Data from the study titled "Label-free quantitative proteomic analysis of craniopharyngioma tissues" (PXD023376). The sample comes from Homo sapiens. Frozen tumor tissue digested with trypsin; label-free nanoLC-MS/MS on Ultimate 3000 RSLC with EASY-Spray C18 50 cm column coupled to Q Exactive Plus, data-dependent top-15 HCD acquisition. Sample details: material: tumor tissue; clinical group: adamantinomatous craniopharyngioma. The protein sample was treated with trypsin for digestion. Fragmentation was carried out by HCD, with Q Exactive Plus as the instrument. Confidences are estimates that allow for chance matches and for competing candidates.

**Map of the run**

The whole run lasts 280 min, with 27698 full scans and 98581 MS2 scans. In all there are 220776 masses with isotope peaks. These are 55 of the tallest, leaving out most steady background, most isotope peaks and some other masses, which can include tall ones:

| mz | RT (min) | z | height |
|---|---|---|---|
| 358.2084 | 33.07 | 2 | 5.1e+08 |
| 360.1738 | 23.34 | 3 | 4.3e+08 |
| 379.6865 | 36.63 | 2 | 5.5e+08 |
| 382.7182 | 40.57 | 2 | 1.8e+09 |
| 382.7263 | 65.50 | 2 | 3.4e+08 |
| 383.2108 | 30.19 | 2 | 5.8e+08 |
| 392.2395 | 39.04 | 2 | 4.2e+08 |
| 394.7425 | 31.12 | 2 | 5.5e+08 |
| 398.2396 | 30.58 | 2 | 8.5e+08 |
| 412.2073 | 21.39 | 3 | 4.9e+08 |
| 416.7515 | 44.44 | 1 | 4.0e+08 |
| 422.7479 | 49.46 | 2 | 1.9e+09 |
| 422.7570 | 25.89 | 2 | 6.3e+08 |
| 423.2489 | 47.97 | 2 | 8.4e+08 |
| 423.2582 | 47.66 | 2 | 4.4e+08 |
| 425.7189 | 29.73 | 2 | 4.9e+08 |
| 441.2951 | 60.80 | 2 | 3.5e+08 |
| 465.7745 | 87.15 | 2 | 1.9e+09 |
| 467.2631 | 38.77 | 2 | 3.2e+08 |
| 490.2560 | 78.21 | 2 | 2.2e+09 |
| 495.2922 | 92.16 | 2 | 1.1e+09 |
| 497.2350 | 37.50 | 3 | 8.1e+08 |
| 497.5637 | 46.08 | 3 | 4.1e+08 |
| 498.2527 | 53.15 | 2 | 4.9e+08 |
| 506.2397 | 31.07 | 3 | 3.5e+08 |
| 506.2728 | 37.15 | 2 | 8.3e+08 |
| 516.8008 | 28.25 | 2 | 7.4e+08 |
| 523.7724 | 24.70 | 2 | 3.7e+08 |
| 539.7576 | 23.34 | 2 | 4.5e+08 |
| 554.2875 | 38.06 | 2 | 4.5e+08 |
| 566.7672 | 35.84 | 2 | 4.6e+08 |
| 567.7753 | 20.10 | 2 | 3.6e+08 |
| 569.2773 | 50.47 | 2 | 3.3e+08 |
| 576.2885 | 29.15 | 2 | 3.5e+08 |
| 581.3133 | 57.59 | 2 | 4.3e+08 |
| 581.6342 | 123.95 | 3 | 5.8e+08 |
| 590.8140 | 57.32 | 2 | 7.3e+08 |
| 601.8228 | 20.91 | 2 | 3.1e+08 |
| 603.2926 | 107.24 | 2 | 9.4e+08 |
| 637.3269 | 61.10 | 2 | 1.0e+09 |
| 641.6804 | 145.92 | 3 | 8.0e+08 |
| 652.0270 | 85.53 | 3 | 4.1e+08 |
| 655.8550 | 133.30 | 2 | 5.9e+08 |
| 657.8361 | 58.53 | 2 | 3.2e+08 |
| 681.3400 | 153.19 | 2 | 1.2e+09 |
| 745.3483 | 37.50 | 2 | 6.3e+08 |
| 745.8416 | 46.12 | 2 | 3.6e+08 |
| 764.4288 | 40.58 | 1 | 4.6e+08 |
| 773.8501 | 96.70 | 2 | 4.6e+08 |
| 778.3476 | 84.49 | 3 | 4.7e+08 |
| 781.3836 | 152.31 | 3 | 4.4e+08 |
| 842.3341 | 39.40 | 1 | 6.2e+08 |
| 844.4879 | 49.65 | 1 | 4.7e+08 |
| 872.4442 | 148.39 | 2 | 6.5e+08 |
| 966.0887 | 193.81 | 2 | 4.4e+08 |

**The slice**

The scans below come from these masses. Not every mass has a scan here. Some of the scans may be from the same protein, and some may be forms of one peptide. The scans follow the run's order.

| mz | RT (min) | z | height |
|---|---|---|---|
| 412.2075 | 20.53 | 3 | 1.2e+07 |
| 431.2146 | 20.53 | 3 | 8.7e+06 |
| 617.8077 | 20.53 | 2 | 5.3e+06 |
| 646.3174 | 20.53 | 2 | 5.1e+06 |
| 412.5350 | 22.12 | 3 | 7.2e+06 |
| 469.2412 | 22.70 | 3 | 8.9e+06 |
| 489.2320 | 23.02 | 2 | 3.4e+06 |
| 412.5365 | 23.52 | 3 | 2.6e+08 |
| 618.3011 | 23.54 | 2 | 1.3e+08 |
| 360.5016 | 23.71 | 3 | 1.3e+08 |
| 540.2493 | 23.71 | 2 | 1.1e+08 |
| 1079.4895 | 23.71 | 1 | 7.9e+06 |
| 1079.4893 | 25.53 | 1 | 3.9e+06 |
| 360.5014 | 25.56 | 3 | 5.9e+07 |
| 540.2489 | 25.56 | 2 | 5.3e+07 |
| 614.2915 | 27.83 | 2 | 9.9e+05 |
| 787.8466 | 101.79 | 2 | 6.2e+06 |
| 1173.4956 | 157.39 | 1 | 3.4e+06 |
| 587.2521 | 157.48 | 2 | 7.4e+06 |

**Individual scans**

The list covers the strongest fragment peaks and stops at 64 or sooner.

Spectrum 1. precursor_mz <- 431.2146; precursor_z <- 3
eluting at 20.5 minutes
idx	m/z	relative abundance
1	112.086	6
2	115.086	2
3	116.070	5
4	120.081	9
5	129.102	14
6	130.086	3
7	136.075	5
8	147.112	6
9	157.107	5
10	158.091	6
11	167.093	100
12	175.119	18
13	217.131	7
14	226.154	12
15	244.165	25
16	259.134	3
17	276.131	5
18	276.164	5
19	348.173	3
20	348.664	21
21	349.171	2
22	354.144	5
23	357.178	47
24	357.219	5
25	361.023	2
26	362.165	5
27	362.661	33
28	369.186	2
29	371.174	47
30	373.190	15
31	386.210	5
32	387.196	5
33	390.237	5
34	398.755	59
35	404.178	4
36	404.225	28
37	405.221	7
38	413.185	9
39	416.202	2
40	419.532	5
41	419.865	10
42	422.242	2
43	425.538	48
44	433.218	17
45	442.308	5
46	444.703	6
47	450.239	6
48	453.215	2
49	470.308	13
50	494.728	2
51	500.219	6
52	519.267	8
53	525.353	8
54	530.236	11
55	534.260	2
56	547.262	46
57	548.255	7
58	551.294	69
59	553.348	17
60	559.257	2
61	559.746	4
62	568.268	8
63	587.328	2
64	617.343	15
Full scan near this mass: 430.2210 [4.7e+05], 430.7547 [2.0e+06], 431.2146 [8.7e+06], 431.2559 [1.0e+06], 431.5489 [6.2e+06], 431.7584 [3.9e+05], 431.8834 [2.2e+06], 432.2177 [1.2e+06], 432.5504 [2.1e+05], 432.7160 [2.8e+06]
Proposed sequence: RFENH[Carbamidomethyl]FQTR
Confidence: fairly confident, 90%
Alternative assignments: none in contention
Source protein: DnaJ homolog subfamily B member 9 (DNAJB9, Q9UBS3)
Fragment assignments:
y4	551.294
p-NH3³⁺	425.538
b5²⁺	371.174
b4	547.262
b5-NH3²⁺	362.661
y3	404.225
y1	175.119
b3	433.218
y5²⁺	373.190
b4-NH3	530.236
immonium F	120.081
a4	519.267
y8²⁺	568.268
a3	405.221
immonium R-NH3	112.086
y1-NH3	158.091
b7-NH3²⁺	500.219
b6²⁺	444.703
y1-H2O	157.107
b5-H2O²⁺	362.165
y2	276.164
y3-NH3	387.196
y3-H2O	386.210
y7²⁺	494.728
b8²⁺	559.257

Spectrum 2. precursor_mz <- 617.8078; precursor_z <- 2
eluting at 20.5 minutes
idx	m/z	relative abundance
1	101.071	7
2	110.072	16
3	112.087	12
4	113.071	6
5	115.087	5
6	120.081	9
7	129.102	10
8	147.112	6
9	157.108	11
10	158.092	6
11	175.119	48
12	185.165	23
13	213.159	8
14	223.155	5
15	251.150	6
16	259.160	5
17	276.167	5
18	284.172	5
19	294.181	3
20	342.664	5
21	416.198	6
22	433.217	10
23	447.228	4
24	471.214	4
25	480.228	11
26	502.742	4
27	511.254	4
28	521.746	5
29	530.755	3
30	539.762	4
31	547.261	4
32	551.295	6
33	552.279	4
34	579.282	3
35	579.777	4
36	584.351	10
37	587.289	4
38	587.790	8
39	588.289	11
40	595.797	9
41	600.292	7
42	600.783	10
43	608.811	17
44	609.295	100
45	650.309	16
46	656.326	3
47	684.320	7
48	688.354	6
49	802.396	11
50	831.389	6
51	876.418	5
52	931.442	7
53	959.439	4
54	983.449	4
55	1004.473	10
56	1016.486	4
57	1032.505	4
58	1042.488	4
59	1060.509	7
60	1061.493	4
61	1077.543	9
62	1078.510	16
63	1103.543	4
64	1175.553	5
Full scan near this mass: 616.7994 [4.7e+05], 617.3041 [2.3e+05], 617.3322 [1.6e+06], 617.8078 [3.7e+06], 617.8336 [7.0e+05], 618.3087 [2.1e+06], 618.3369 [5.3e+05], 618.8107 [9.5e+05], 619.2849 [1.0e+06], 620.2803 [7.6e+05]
Relative to scan 1, the neutral mass is about 57.02 Da lighter. Shared peaks include scan 1's b3, b4, y1, y2 and y4. Shifted by that mass, divided by the ion's charge: scan 1's b5²⁺ to 342.664, b6²⁺ to 416.198, b8²⁺ to 530.755, y8²⁺ to 539.762.
Proposed sequence: RFENHFQTR
Confidence: confident, 99%
Alternative assignments: none in contention
Source protein: DnaJ homolog subfamily B member 9 (DNAJB9, Q9UBS3)
Fragment assignments:
p-NH3²⁺	609.295
y1	175.119
p-H2O²⁺	608.811
y8	1078.510
immonium H	110.072
immonium R-NH3	112.087
y6	802.396
b7²⁺	480.228
y1-H2O	157.108
b3	433.217
immonium F	120.081
b8	1060.509
b5	684.320
y7	931.442
immonium Q	101.071
b6²⁺	416.198
y1-NH3	158.092
y4	551.295
b6	831.389
y5	688.354
b5²⁺	342.664
y2	276.167
b8-H2O²⁺	521.746
b4	547.261
y8-NH3	1061.493
b7	959.439
b7-H2O²⁺	471.214
y8²⁺	539.762
b8-H2O	1042.488
a8	1032.505
a5	656.326
b8²⁺	530.755

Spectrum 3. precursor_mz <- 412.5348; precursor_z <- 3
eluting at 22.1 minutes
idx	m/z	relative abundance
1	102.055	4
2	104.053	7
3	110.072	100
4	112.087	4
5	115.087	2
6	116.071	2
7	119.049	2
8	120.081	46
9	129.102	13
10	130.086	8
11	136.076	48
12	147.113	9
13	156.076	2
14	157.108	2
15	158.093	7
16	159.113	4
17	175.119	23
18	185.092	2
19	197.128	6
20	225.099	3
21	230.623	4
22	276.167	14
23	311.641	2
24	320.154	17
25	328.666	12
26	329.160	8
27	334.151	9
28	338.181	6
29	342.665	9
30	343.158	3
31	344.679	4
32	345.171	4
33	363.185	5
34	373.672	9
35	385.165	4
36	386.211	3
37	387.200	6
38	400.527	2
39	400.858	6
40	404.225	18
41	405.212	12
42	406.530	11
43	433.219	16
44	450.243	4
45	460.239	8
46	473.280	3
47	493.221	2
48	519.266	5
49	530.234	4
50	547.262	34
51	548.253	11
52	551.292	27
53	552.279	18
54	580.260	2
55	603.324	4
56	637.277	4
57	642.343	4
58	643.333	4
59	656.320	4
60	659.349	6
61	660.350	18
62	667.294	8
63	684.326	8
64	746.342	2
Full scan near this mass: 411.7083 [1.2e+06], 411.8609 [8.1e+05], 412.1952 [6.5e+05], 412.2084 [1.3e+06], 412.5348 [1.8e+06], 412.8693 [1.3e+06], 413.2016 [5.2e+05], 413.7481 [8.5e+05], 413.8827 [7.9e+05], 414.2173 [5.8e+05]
Against scan 2, the neutral mass is about 0.98 Da heavier. Shared peaks include that scan's b3, b4, b5, b5²⁺, y1 and y2. Shifted by that mass: that scan's y4 to 552.279.
Proposed sequence: RFENHFQ[Deamidated]TR
Confidence: leaning, 80%
Alternative assignments: RFENHFQTR picked at isotope +1 - doubtful, 5%
Either deamidation, or the instrument picked a heavier isotope.
Source protein: DnaJ homolog subfamily B member 9 (DNAJB9, Q9UBS3)
Fragment assignments for the first candidate:
immonium H	110.072
immonium F	120.081
b4	547.262
y1	175.119
y4	552.279
b3	433.219
y2	276.167
y3	405.212
p-H2O³⁺	406.530
b5²⁺	342.665
b5-NH3²⁺	334.151
b5	684.326
b5-NH3	667.294
y1-NH3	158.093
y3-H2O	387.200
a4	519.266
immonium E	102.055
b4-NH3	530.234
immonium R-NH3	112.087
y5²⁺	345.171
y1-H2O	157.108

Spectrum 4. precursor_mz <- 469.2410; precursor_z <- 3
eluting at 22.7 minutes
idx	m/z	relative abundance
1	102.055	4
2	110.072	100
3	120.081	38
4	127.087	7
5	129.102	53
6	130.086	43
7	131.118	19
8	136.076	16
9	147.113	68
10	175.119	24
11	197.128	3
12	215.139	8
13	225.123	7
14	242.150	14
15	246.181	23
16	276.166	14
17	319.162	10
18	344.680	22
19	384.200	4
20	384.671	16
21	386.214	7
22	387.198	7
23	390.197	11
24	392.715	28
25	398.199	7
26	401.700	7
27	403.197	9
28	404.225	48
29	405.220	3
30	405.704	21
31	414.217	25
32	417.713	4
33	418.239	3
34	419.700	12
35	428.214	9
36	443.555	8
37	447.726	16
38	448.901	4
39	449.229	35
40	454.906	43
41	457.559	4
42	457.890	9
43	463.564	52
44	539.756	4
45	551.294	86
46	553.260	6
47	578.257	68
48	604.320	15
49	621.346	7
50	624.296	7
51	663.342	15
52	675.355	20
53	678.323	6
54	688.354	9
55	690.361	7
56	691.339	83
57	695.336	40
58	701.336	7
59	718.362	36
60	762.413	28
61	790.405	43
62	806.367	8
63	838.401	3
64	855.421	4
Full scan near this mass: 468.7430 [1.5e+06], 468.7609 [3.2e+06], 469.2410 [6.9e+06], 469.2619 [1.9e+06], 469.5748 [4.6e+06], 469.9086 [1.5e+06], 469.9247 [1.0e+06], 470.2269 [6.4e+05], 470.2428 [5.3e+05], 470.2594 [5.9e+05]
Proposed sequence: K[Carbamyl]RFENHFQTR
Confidence: tentative, 50%
Alternative assignments: none in contention
Source protein: DnaJ homolog subfamily B member 9 (DNAJB9, Q9UBS3), if the peptide is right
Fragment assignments:
immonium H	110.072
y4	551.294
p-NH3³⁺	463.564
y3	404.225
immonium F	120.081
b5	718.362
y1	175.119
y5²⁺	344.680
b4	604.320
y2	276.166
b6-NH3²⁺	419.700
b6²⁺	428.214
y5	688.354
y6²⁺	401.700
b5-NH3	701.336
y3-NH3	387.198
y3-H2O	386.214
y8²⁺	539.756
b6	855.421
immonium E	102.055
b6-NH3	838.401

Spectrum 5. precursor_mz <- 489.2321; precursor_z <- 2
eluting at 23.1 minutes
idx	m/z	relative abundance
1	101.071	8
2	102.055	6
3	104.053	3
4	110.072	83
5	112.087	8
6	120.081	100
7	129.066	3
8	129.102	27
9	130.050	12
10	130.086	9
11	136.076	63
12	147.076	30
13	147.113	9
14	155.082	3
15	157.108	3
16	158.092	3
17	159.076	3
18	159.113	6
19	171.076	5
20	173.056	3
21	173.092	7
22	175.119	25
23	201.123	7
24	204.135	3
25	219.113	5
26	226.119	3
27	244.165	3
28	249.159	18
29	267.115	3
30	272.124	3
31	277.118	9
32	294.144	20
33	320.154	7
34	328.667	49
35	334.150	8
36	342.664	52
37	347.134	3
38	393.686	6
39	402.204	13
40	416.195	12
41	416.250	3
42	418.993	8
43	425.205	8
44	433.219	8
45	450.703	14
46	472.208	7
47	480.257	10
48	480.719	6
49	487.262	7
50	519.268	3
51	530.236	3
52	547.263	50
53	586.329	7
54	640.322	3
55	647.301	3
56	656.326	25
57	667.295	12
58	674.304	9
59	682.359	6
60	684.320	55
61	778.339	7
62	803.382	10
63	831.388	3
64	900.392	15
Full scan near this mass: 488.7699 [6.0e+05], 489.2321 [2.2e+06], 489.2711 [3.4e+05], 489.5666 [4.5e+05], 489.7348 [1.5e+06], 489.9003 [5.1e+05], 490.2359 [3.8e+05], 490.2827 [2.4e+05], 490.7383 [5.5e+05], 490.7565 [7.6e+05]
Relative to scan 2, this peptide measures about 257.15 Da lighter. Shared peaks include scan 2's b3, b4, b5, b5²⁺, b6 and b6²⁺. Shifted by that mass: scan 2's y4 to 294.144 (y2 here).
Proposed sequence: RFENHFQ
Confidence: fairly confident, 85%
Alternative assignments: none in contention
Source protein: DnaJ homolog subfamily B member 9 (DNAJB9, Q9UBS3)
Fragment assignments:
immonium F	120.081
immonium H	110.072
b5	684.320
b5²⁺	342.664
b4	547.263
y1	147.076
a5	656.326
y2	294.144
b6²⁺	416.195
y1-NH3	130.050
b5-NH3	667.295
y2-NH3	277.118
b3	433.219
b5-NH3²⁺	334.150
immonium Q	101.071
immonium R-NH3	112.087
p-NH3²⁺	480.719
immonium E	102.055
b6	831.388
a4	519.268
y1-H2O	129.066
b4-NH3	530.236

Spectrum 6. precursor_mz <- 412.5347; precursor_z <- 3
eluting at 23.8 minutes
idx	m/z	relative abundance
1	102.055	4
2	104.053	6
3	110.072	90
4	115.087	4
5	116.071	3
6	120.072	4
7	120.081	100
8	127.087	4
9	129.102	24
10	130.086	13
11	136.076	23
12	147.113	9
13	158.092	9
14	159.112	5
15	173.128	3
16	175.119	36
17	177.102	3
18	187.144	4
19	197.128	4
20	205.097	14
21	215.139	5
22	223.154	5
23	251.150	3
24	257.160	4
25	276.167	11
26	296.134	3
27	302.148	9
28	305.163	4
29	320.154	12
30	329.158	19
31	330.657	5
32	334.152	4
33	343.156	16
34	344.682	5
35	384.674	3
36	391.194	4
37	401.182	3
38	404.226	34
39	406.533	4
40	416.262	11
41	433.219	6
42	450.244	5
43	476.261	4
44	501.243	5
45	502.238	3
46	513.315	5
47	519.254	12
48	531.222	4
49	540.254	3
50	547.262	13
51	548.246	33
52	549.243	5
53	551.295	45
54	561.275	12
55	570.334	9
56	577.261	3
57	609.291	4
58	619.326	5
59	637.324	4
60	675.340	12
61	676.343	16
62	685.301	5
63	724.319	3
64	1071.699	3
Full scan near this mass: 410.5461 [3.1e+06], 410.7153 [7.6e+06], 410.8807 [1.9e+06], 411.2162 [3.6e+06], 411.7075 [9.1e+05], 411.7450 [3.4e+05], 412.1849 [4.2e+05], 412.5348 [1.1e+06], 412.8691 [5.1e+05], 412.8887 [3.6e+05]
Compared with scan 2, this peptide measures about 0.98 Da heavier. Shared peaks include scan 2's b3, y1, y2 and y4. Moved by the same mass, divided by the ion's charge: scan 2's b4 to 548.246, b5 to 685.301, b5²⁺ to 343.156, y8²⁺ to 540.254.
Proposed sequence: RFEN[Deamidated]HFQTR
Confidence: confident, 98%
Alternative assignments: none in contention
Source protein: DnaJ homolog subfamily B member 9 (DNAJB9, Q9UBS3)
Fragment assignments:
immonium F	120.081
immonium H	110.072
y4	551.295
y1	175.119
y3	404.226
b4	548.246
b5²⁺	343.156
y2	276.167
y1-NH3	158.092
b3	433.219
b5	685.301
y5²⁺	344.682
immonium E	102.055
b4-NH3	531.222
p-H2O³⁺	406.533
b5-H2O²⁺	334.152
y8²⁺	540.254

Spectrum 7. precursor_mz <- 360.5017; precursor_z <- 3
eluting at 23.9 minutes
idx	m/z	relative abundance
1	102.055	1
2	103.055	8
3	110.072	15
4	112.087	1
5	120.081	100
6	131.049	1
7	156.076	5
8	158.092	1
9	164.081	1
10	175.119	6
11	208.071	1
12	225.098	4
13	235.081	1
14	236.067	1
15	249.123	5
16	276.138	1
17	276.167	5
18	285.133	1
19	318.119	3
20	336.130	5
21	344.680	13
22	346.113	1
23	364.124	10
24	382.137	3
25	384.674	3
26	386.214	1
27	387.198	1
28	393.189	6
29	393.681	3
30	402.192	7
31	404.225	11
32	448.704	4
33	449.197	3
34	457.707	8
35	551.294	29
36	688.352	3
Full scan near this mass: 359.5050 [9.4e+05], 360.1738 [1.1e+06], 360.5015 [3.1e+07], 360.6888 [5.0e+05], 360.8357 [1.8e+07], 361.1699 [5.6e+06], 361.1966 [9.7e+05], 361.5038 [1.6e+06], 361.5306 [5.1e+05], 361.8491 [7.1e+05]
Compared with scan 6, this peptide measures about 156.10 Da lighter. Recurring here: that scan's y1, y2, y3, y4 and y5²⁺.
Proposed sequence: FEN[Deamidated]HFQTR
Confidence: confident, 99%
Alternative assignments: none in contention
Source protein: DnaJ homolog subfamily B member 9 (DNAJB9, Q9UBS3)
Fragment assignments:
immonium F	120.081
y4	551.294
immonium H	110.072
y5²⁺	344.680
y3	404.225
internal-EN[Deamidated]H-H2O	364.124
y7-H2O²⁺	457.707
y6²⁺	402.192
y6-H2O²⁺	393.189
y1	175.119
y2	276.167
a2	249.123
y6-NH3²⁺	393.681
y5	688.352
internal-EN[Deamidated]H	382.137
y3-NH3	387.198
y1-NH3	158.092
y3-H2O	386.214
internal-HF	285.133
immonium E	102.055
immonium R-NH3	112.087

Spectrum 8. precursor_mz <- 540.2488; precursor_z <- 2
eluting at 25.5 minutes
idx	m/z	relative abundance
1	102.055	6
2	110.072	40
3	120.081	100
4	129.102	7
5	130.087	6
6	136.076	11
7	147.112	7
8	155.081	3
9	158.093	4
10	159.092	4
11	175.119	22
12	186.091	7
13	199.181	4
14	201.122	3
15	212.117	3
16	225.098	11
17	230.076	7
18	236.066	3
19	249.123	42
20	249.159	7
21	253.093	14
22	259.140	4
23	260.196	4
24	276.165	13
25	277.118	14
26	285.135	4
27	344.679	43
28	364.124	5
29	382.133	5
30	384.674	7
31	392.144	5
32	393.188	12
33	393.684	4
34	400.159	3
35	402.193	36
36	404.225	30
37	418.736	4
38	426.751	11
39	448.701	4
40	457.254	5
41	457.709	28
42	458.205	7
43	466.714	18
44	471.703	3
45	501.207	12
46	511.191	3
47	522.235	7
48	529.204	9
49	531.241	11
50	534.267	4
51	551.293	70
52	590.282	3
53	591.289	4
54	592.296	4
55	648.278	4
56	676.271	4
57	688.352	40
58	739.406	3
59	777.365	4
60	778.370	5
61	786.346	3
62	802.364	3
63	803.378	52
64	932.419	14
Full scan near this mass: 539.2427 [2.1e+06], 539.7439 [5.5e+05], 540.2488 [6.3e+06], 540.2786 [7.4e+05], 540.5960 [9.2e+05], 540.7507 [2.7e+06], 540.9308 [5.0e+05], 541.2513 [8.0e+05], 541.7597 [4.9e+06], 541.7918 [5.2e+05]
The same neutral mass as scan 7, in a different charge state, but 2 min later. The peaks in common include scan 7's y1, y2, y3, y4, y5, y5²⁺ and y6²⁺.
Proposed sequence: FEN[Deamidated]HFQTR
Confidence: confident, 99%
Alternative assignments: none in contention
Source protein: DnaJ homolog subfamily B member 9 (DNAJB9, Q9UBS3)
Fragment assignments:
immonium F	120.081
y4	551.293
y6	803.378
y5²⁺	344.679
a2	249.123
y5	688.352
immonium H	110.072
y6²⁺	402.193
y3	404.225
y7-H2O²⁺	457.709
y1	175.119
y7²⁺	466.714
internal-N[Deamidated]H	253.093
y7	932.419
b2	277.118
y2	276.165
y6-H2O²⁺	393.188
a4	501.207
internal-N[Deamidated]H-CO	225.098
p-H2O²⁺	531.241
b4	529.204
y7-NH3²⁺	458.205
immonium E	102.055
internal-EN[Deamidated]H-H2O	364.124
b3	392.144
internal-EN[Deamidated]H	382.133
a5	648.278
y4-NH3	534.267
y1-NH3	158.093
internal-HF	285.135
y2-NH3	259.140
b5	676.271
y6-NH3	786.346
internal-N[Deamidated]HF	400.159
b4-H2O	511.191

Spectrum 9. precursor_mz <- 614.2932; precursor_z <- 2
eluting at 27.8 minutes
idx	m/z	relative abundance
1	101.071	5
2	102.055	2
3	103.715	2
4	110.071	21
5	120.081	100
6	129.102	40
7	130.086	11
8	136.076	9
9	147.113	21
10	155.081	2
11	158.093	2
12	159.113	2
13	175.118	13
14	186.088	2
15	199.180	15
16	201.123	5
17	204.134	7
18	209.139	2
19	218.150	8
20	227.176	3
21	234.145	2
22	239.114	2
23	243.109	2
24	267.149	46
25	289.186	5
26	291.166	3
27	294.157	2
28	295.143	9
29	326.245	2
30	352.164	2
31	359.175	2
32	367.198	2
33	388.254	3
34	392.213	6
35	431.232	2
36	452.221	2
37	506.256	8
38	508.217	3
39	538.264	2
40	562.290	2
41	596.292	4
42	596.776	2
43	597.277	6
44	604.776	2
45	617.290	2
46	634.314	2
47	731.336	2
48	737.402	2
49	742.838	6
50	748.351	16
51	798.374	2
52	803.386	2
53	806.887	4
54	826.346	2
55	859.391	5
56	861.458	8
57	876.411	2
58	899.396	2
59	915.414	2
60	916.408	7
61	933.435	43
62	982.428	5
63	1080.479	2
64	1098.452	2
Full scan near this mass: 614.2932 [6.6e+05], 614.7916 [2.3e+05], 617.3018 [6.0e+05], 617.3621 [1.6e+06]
Proposed sequence: FFGQNQNTGSK
Confidence: confident, 99%
Alternative assignments: none in contention
Source protein: DnaJ homolog subfamily B member 9 (DNAJB9, Q9UBS3)
Fragment assignments:
immonium F	120.081
a2	267.149
y9	933.435
y1-H2O	129.102
y1	147.113
y7	748.351
y1-NH3	130.086
b2	295.143
y5	506.256
y9-NH3	916.408
y4	392.213
immonium Q	101.071
y8-NH3	859.391
y3	291.166
internal-GQ-CO	158.093
internal-GQ	186.088
b3	352.164
y6-NH3	617.290
y6	634.314
internal-QN	243.109
y8	876.411
y9-H2O	915.414
y7-NH3	731.336
y2	234.145

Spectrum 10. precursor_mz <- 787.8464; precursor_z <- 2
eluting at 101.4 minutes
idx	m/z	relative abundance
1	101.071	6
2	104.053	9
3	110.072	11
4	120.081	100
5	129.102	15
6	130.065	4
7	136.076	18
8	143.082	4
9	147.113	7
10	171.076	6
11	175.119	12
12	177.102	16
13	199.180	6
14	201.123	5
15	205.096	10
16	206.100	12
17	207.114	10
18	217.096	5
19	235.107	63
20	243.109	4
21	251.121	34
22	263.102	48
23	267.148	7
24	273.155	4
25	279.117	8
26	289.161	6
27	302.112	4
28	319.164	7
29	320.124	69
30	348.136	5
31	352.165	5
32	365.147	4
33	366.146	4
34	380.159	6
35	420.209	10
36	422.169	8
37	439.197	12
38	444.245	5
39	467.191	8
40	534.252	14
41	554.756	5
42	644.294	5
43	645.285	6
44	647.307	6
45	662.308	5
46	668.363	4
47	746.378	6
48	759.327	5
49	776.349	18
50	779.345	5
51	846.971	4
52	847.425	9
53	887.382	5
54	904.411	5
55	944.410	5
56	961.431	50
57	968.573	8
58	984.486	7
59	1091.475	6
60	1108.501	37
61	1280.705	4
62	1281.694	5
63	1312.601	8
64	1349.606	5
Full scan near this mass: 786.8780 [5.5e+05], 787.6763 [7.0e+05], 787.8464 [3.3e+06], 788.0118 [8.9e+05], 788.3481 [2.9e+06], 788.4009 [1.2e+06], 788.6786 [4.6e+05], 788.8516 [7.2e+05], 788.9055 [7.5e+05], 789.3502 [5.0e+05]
Proposed sequence: DFGFFGQNQNTGS[Formyl]K
Confidence: leaning, 75%
Alternative assignments: DFGFFGQNQNT[Formyl]GSK - doubtful, 10%
The site of the modification is ambiguous.
Source protein: DnaJ homolog subfamily B member 9 (DNAJB9, Q9UBS3)
Fragment assignments for the first candidate:
immonium F	120.081
b3	320.124
a2	235.107
y9	961.431
b2	263.102
y10	1108.501
y7	776.349
internal-FG-CO	177.102
y1-H2O	129.102
y5	534.252
a4	439.197
internal-FG	205.096
y4	420.209
y12	1312.601
b4	467.191
y3	319.164
y1	147.113
immonium Q	101.071
y10-NH3	1091.475
y6-NH3	645.285
y8	904.411
y9-NH3	944.410
y7-NH3	759.327
y8-NH3	887.382
y10²⁺	554.756
internal-FGF	352.165
y6	662.308
y6-H2O	644.294
internal-QN	243.109
b3-H2O	302.112

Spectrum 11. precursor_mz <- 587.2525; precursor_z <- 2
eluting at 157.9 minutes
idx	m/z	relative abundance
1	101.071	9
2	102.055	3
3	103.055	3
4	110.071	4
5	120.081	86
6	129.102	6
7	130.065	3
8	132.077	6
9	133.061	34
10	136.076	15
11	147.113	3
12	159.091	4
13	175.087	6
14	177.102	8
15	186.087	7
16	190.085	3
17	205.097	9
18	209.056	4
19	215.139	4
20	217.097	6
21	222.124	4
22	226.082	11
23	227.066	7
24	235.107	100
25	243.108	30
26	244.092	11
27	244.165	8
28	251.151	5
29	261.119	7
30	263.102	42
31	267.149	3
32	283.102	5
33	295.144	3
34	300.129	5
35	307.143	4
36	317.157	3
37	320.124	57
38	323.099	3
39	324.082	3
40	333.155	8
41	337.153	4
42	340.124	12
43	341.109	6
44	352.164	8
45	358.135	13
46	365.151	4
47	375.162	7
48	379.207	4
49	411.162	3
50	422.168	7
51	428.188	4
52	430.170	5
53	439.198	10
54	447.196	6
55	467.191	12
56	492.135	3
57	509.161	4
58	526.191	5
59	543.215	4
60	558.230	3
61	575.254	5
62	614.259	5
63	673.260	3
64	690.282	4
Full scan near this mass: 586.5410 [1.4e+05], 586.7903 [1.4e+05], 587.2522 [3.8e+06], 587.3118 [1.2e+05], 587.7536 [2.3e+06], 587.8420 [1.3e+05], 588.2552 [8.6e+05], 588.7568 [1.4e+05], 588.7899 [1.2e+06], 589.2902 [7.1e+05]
Proposed sequence: DFGFFGQNQN
Confidence: confident, 99%
Alternative assignments: none in contention
Source protein: DnaJ homolog subfamily B member 9 (DNAJB9, Q9UBS3)
Fragment assignments:
a2	235.107
immonium F	120.081
b3	320.124
b2	263.102
y1	133.061
y2-H2O	243.108
y3-NH3	358.135
b4	467.191
y2-NH3	244.092
a4	439.198
immonium Q	101.071
internal-FG	205.097
internal-FGF	352.164
internal-FG-CO	177.102
internal-FGQ	333.155
internal-GQ	186.087
y2	261.119
y3	375.162
internal-FGQN	447.196
b5	614.259
internal-GQN	300.129
internal-GQNQ	428.188
y6-NH3	690.282
y5-NH3	543.215
internal-FF-CO	267.149
internal-FF	295.144

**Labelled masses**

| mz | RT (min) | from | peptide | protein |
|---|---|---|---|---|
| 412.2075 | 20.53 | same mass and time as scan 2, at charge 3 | RFENHFQTR | DNAJB9 |
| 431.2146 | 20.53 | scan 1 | RFENH[Carbamidomethyl]FQTR | DNAJB9 |
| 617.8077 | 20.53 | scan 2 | RFENHFQTR | DNAJB9 |
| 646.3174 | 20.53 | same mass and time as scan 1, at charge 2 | RFENH[Carbamidomethyl]FQTR | DNAJB9 |
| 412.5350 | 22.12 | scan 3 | RFENHFQ[Deamidated]TR (uncertain) | DNAJB9 |
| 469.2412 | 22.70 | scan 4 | K[Carbamyl]RFENHFQTR (only a guess) | DNAJB9, if the peptide is right |
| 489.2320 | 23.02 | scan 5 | RFENHFQ | DNAJB9 |
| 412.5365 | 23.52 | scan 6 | RFEN[Deamidated]HFQTR | DNAJB9 |
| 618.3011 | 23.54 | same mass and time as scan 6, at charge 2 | RFEN[Deamidated]HFQTR | DNAJB9 |
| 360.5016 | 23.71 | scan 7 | FEN[Deamidated]HFQTR | DNAJB9 |
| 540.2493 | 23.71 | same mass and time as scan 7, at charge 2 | FEN[Deamidated]HFQTR | DNAJB9 |
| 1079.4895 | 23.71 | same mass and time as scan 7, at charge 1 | FEN[Deamidated]HFQTR | DNAJB9 |
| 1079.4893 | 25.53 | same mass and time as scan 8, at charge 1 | FEN[Deamidated]HFQTR | DNAJB9 |
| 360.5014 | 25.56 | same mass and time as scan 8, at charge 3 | FEN[Deamidated]HFQTR | DNAJB9 |
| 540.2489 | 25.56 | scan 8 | FEN[Deamidated]HFQTR | DNAJB9 |
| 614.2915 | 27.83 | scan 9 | FFGQNQNTGSK | DNAJB9 |
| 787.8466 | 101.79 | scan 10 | DFGFFGQNQNTGS[Formyl]K (site uncertain) | DNAJB9 |
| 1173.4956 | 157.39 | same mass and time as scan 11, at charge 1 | DFGFFGQNQN | DNAJB9 |
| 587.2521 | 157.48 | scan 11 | DFGFFGQNQN | DNAJB9 |

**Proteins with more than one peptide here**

- Scans 1, 2, 3, 5, 6, 7, 8, 9, 10 and 11: 6 peptides of DnaJ homolog subfamily B member 9 (DNAJB9, Q9UBS3). These scans cover residues 121-134 and 136-144 of its 223 residues. Scan 4 may belong here too.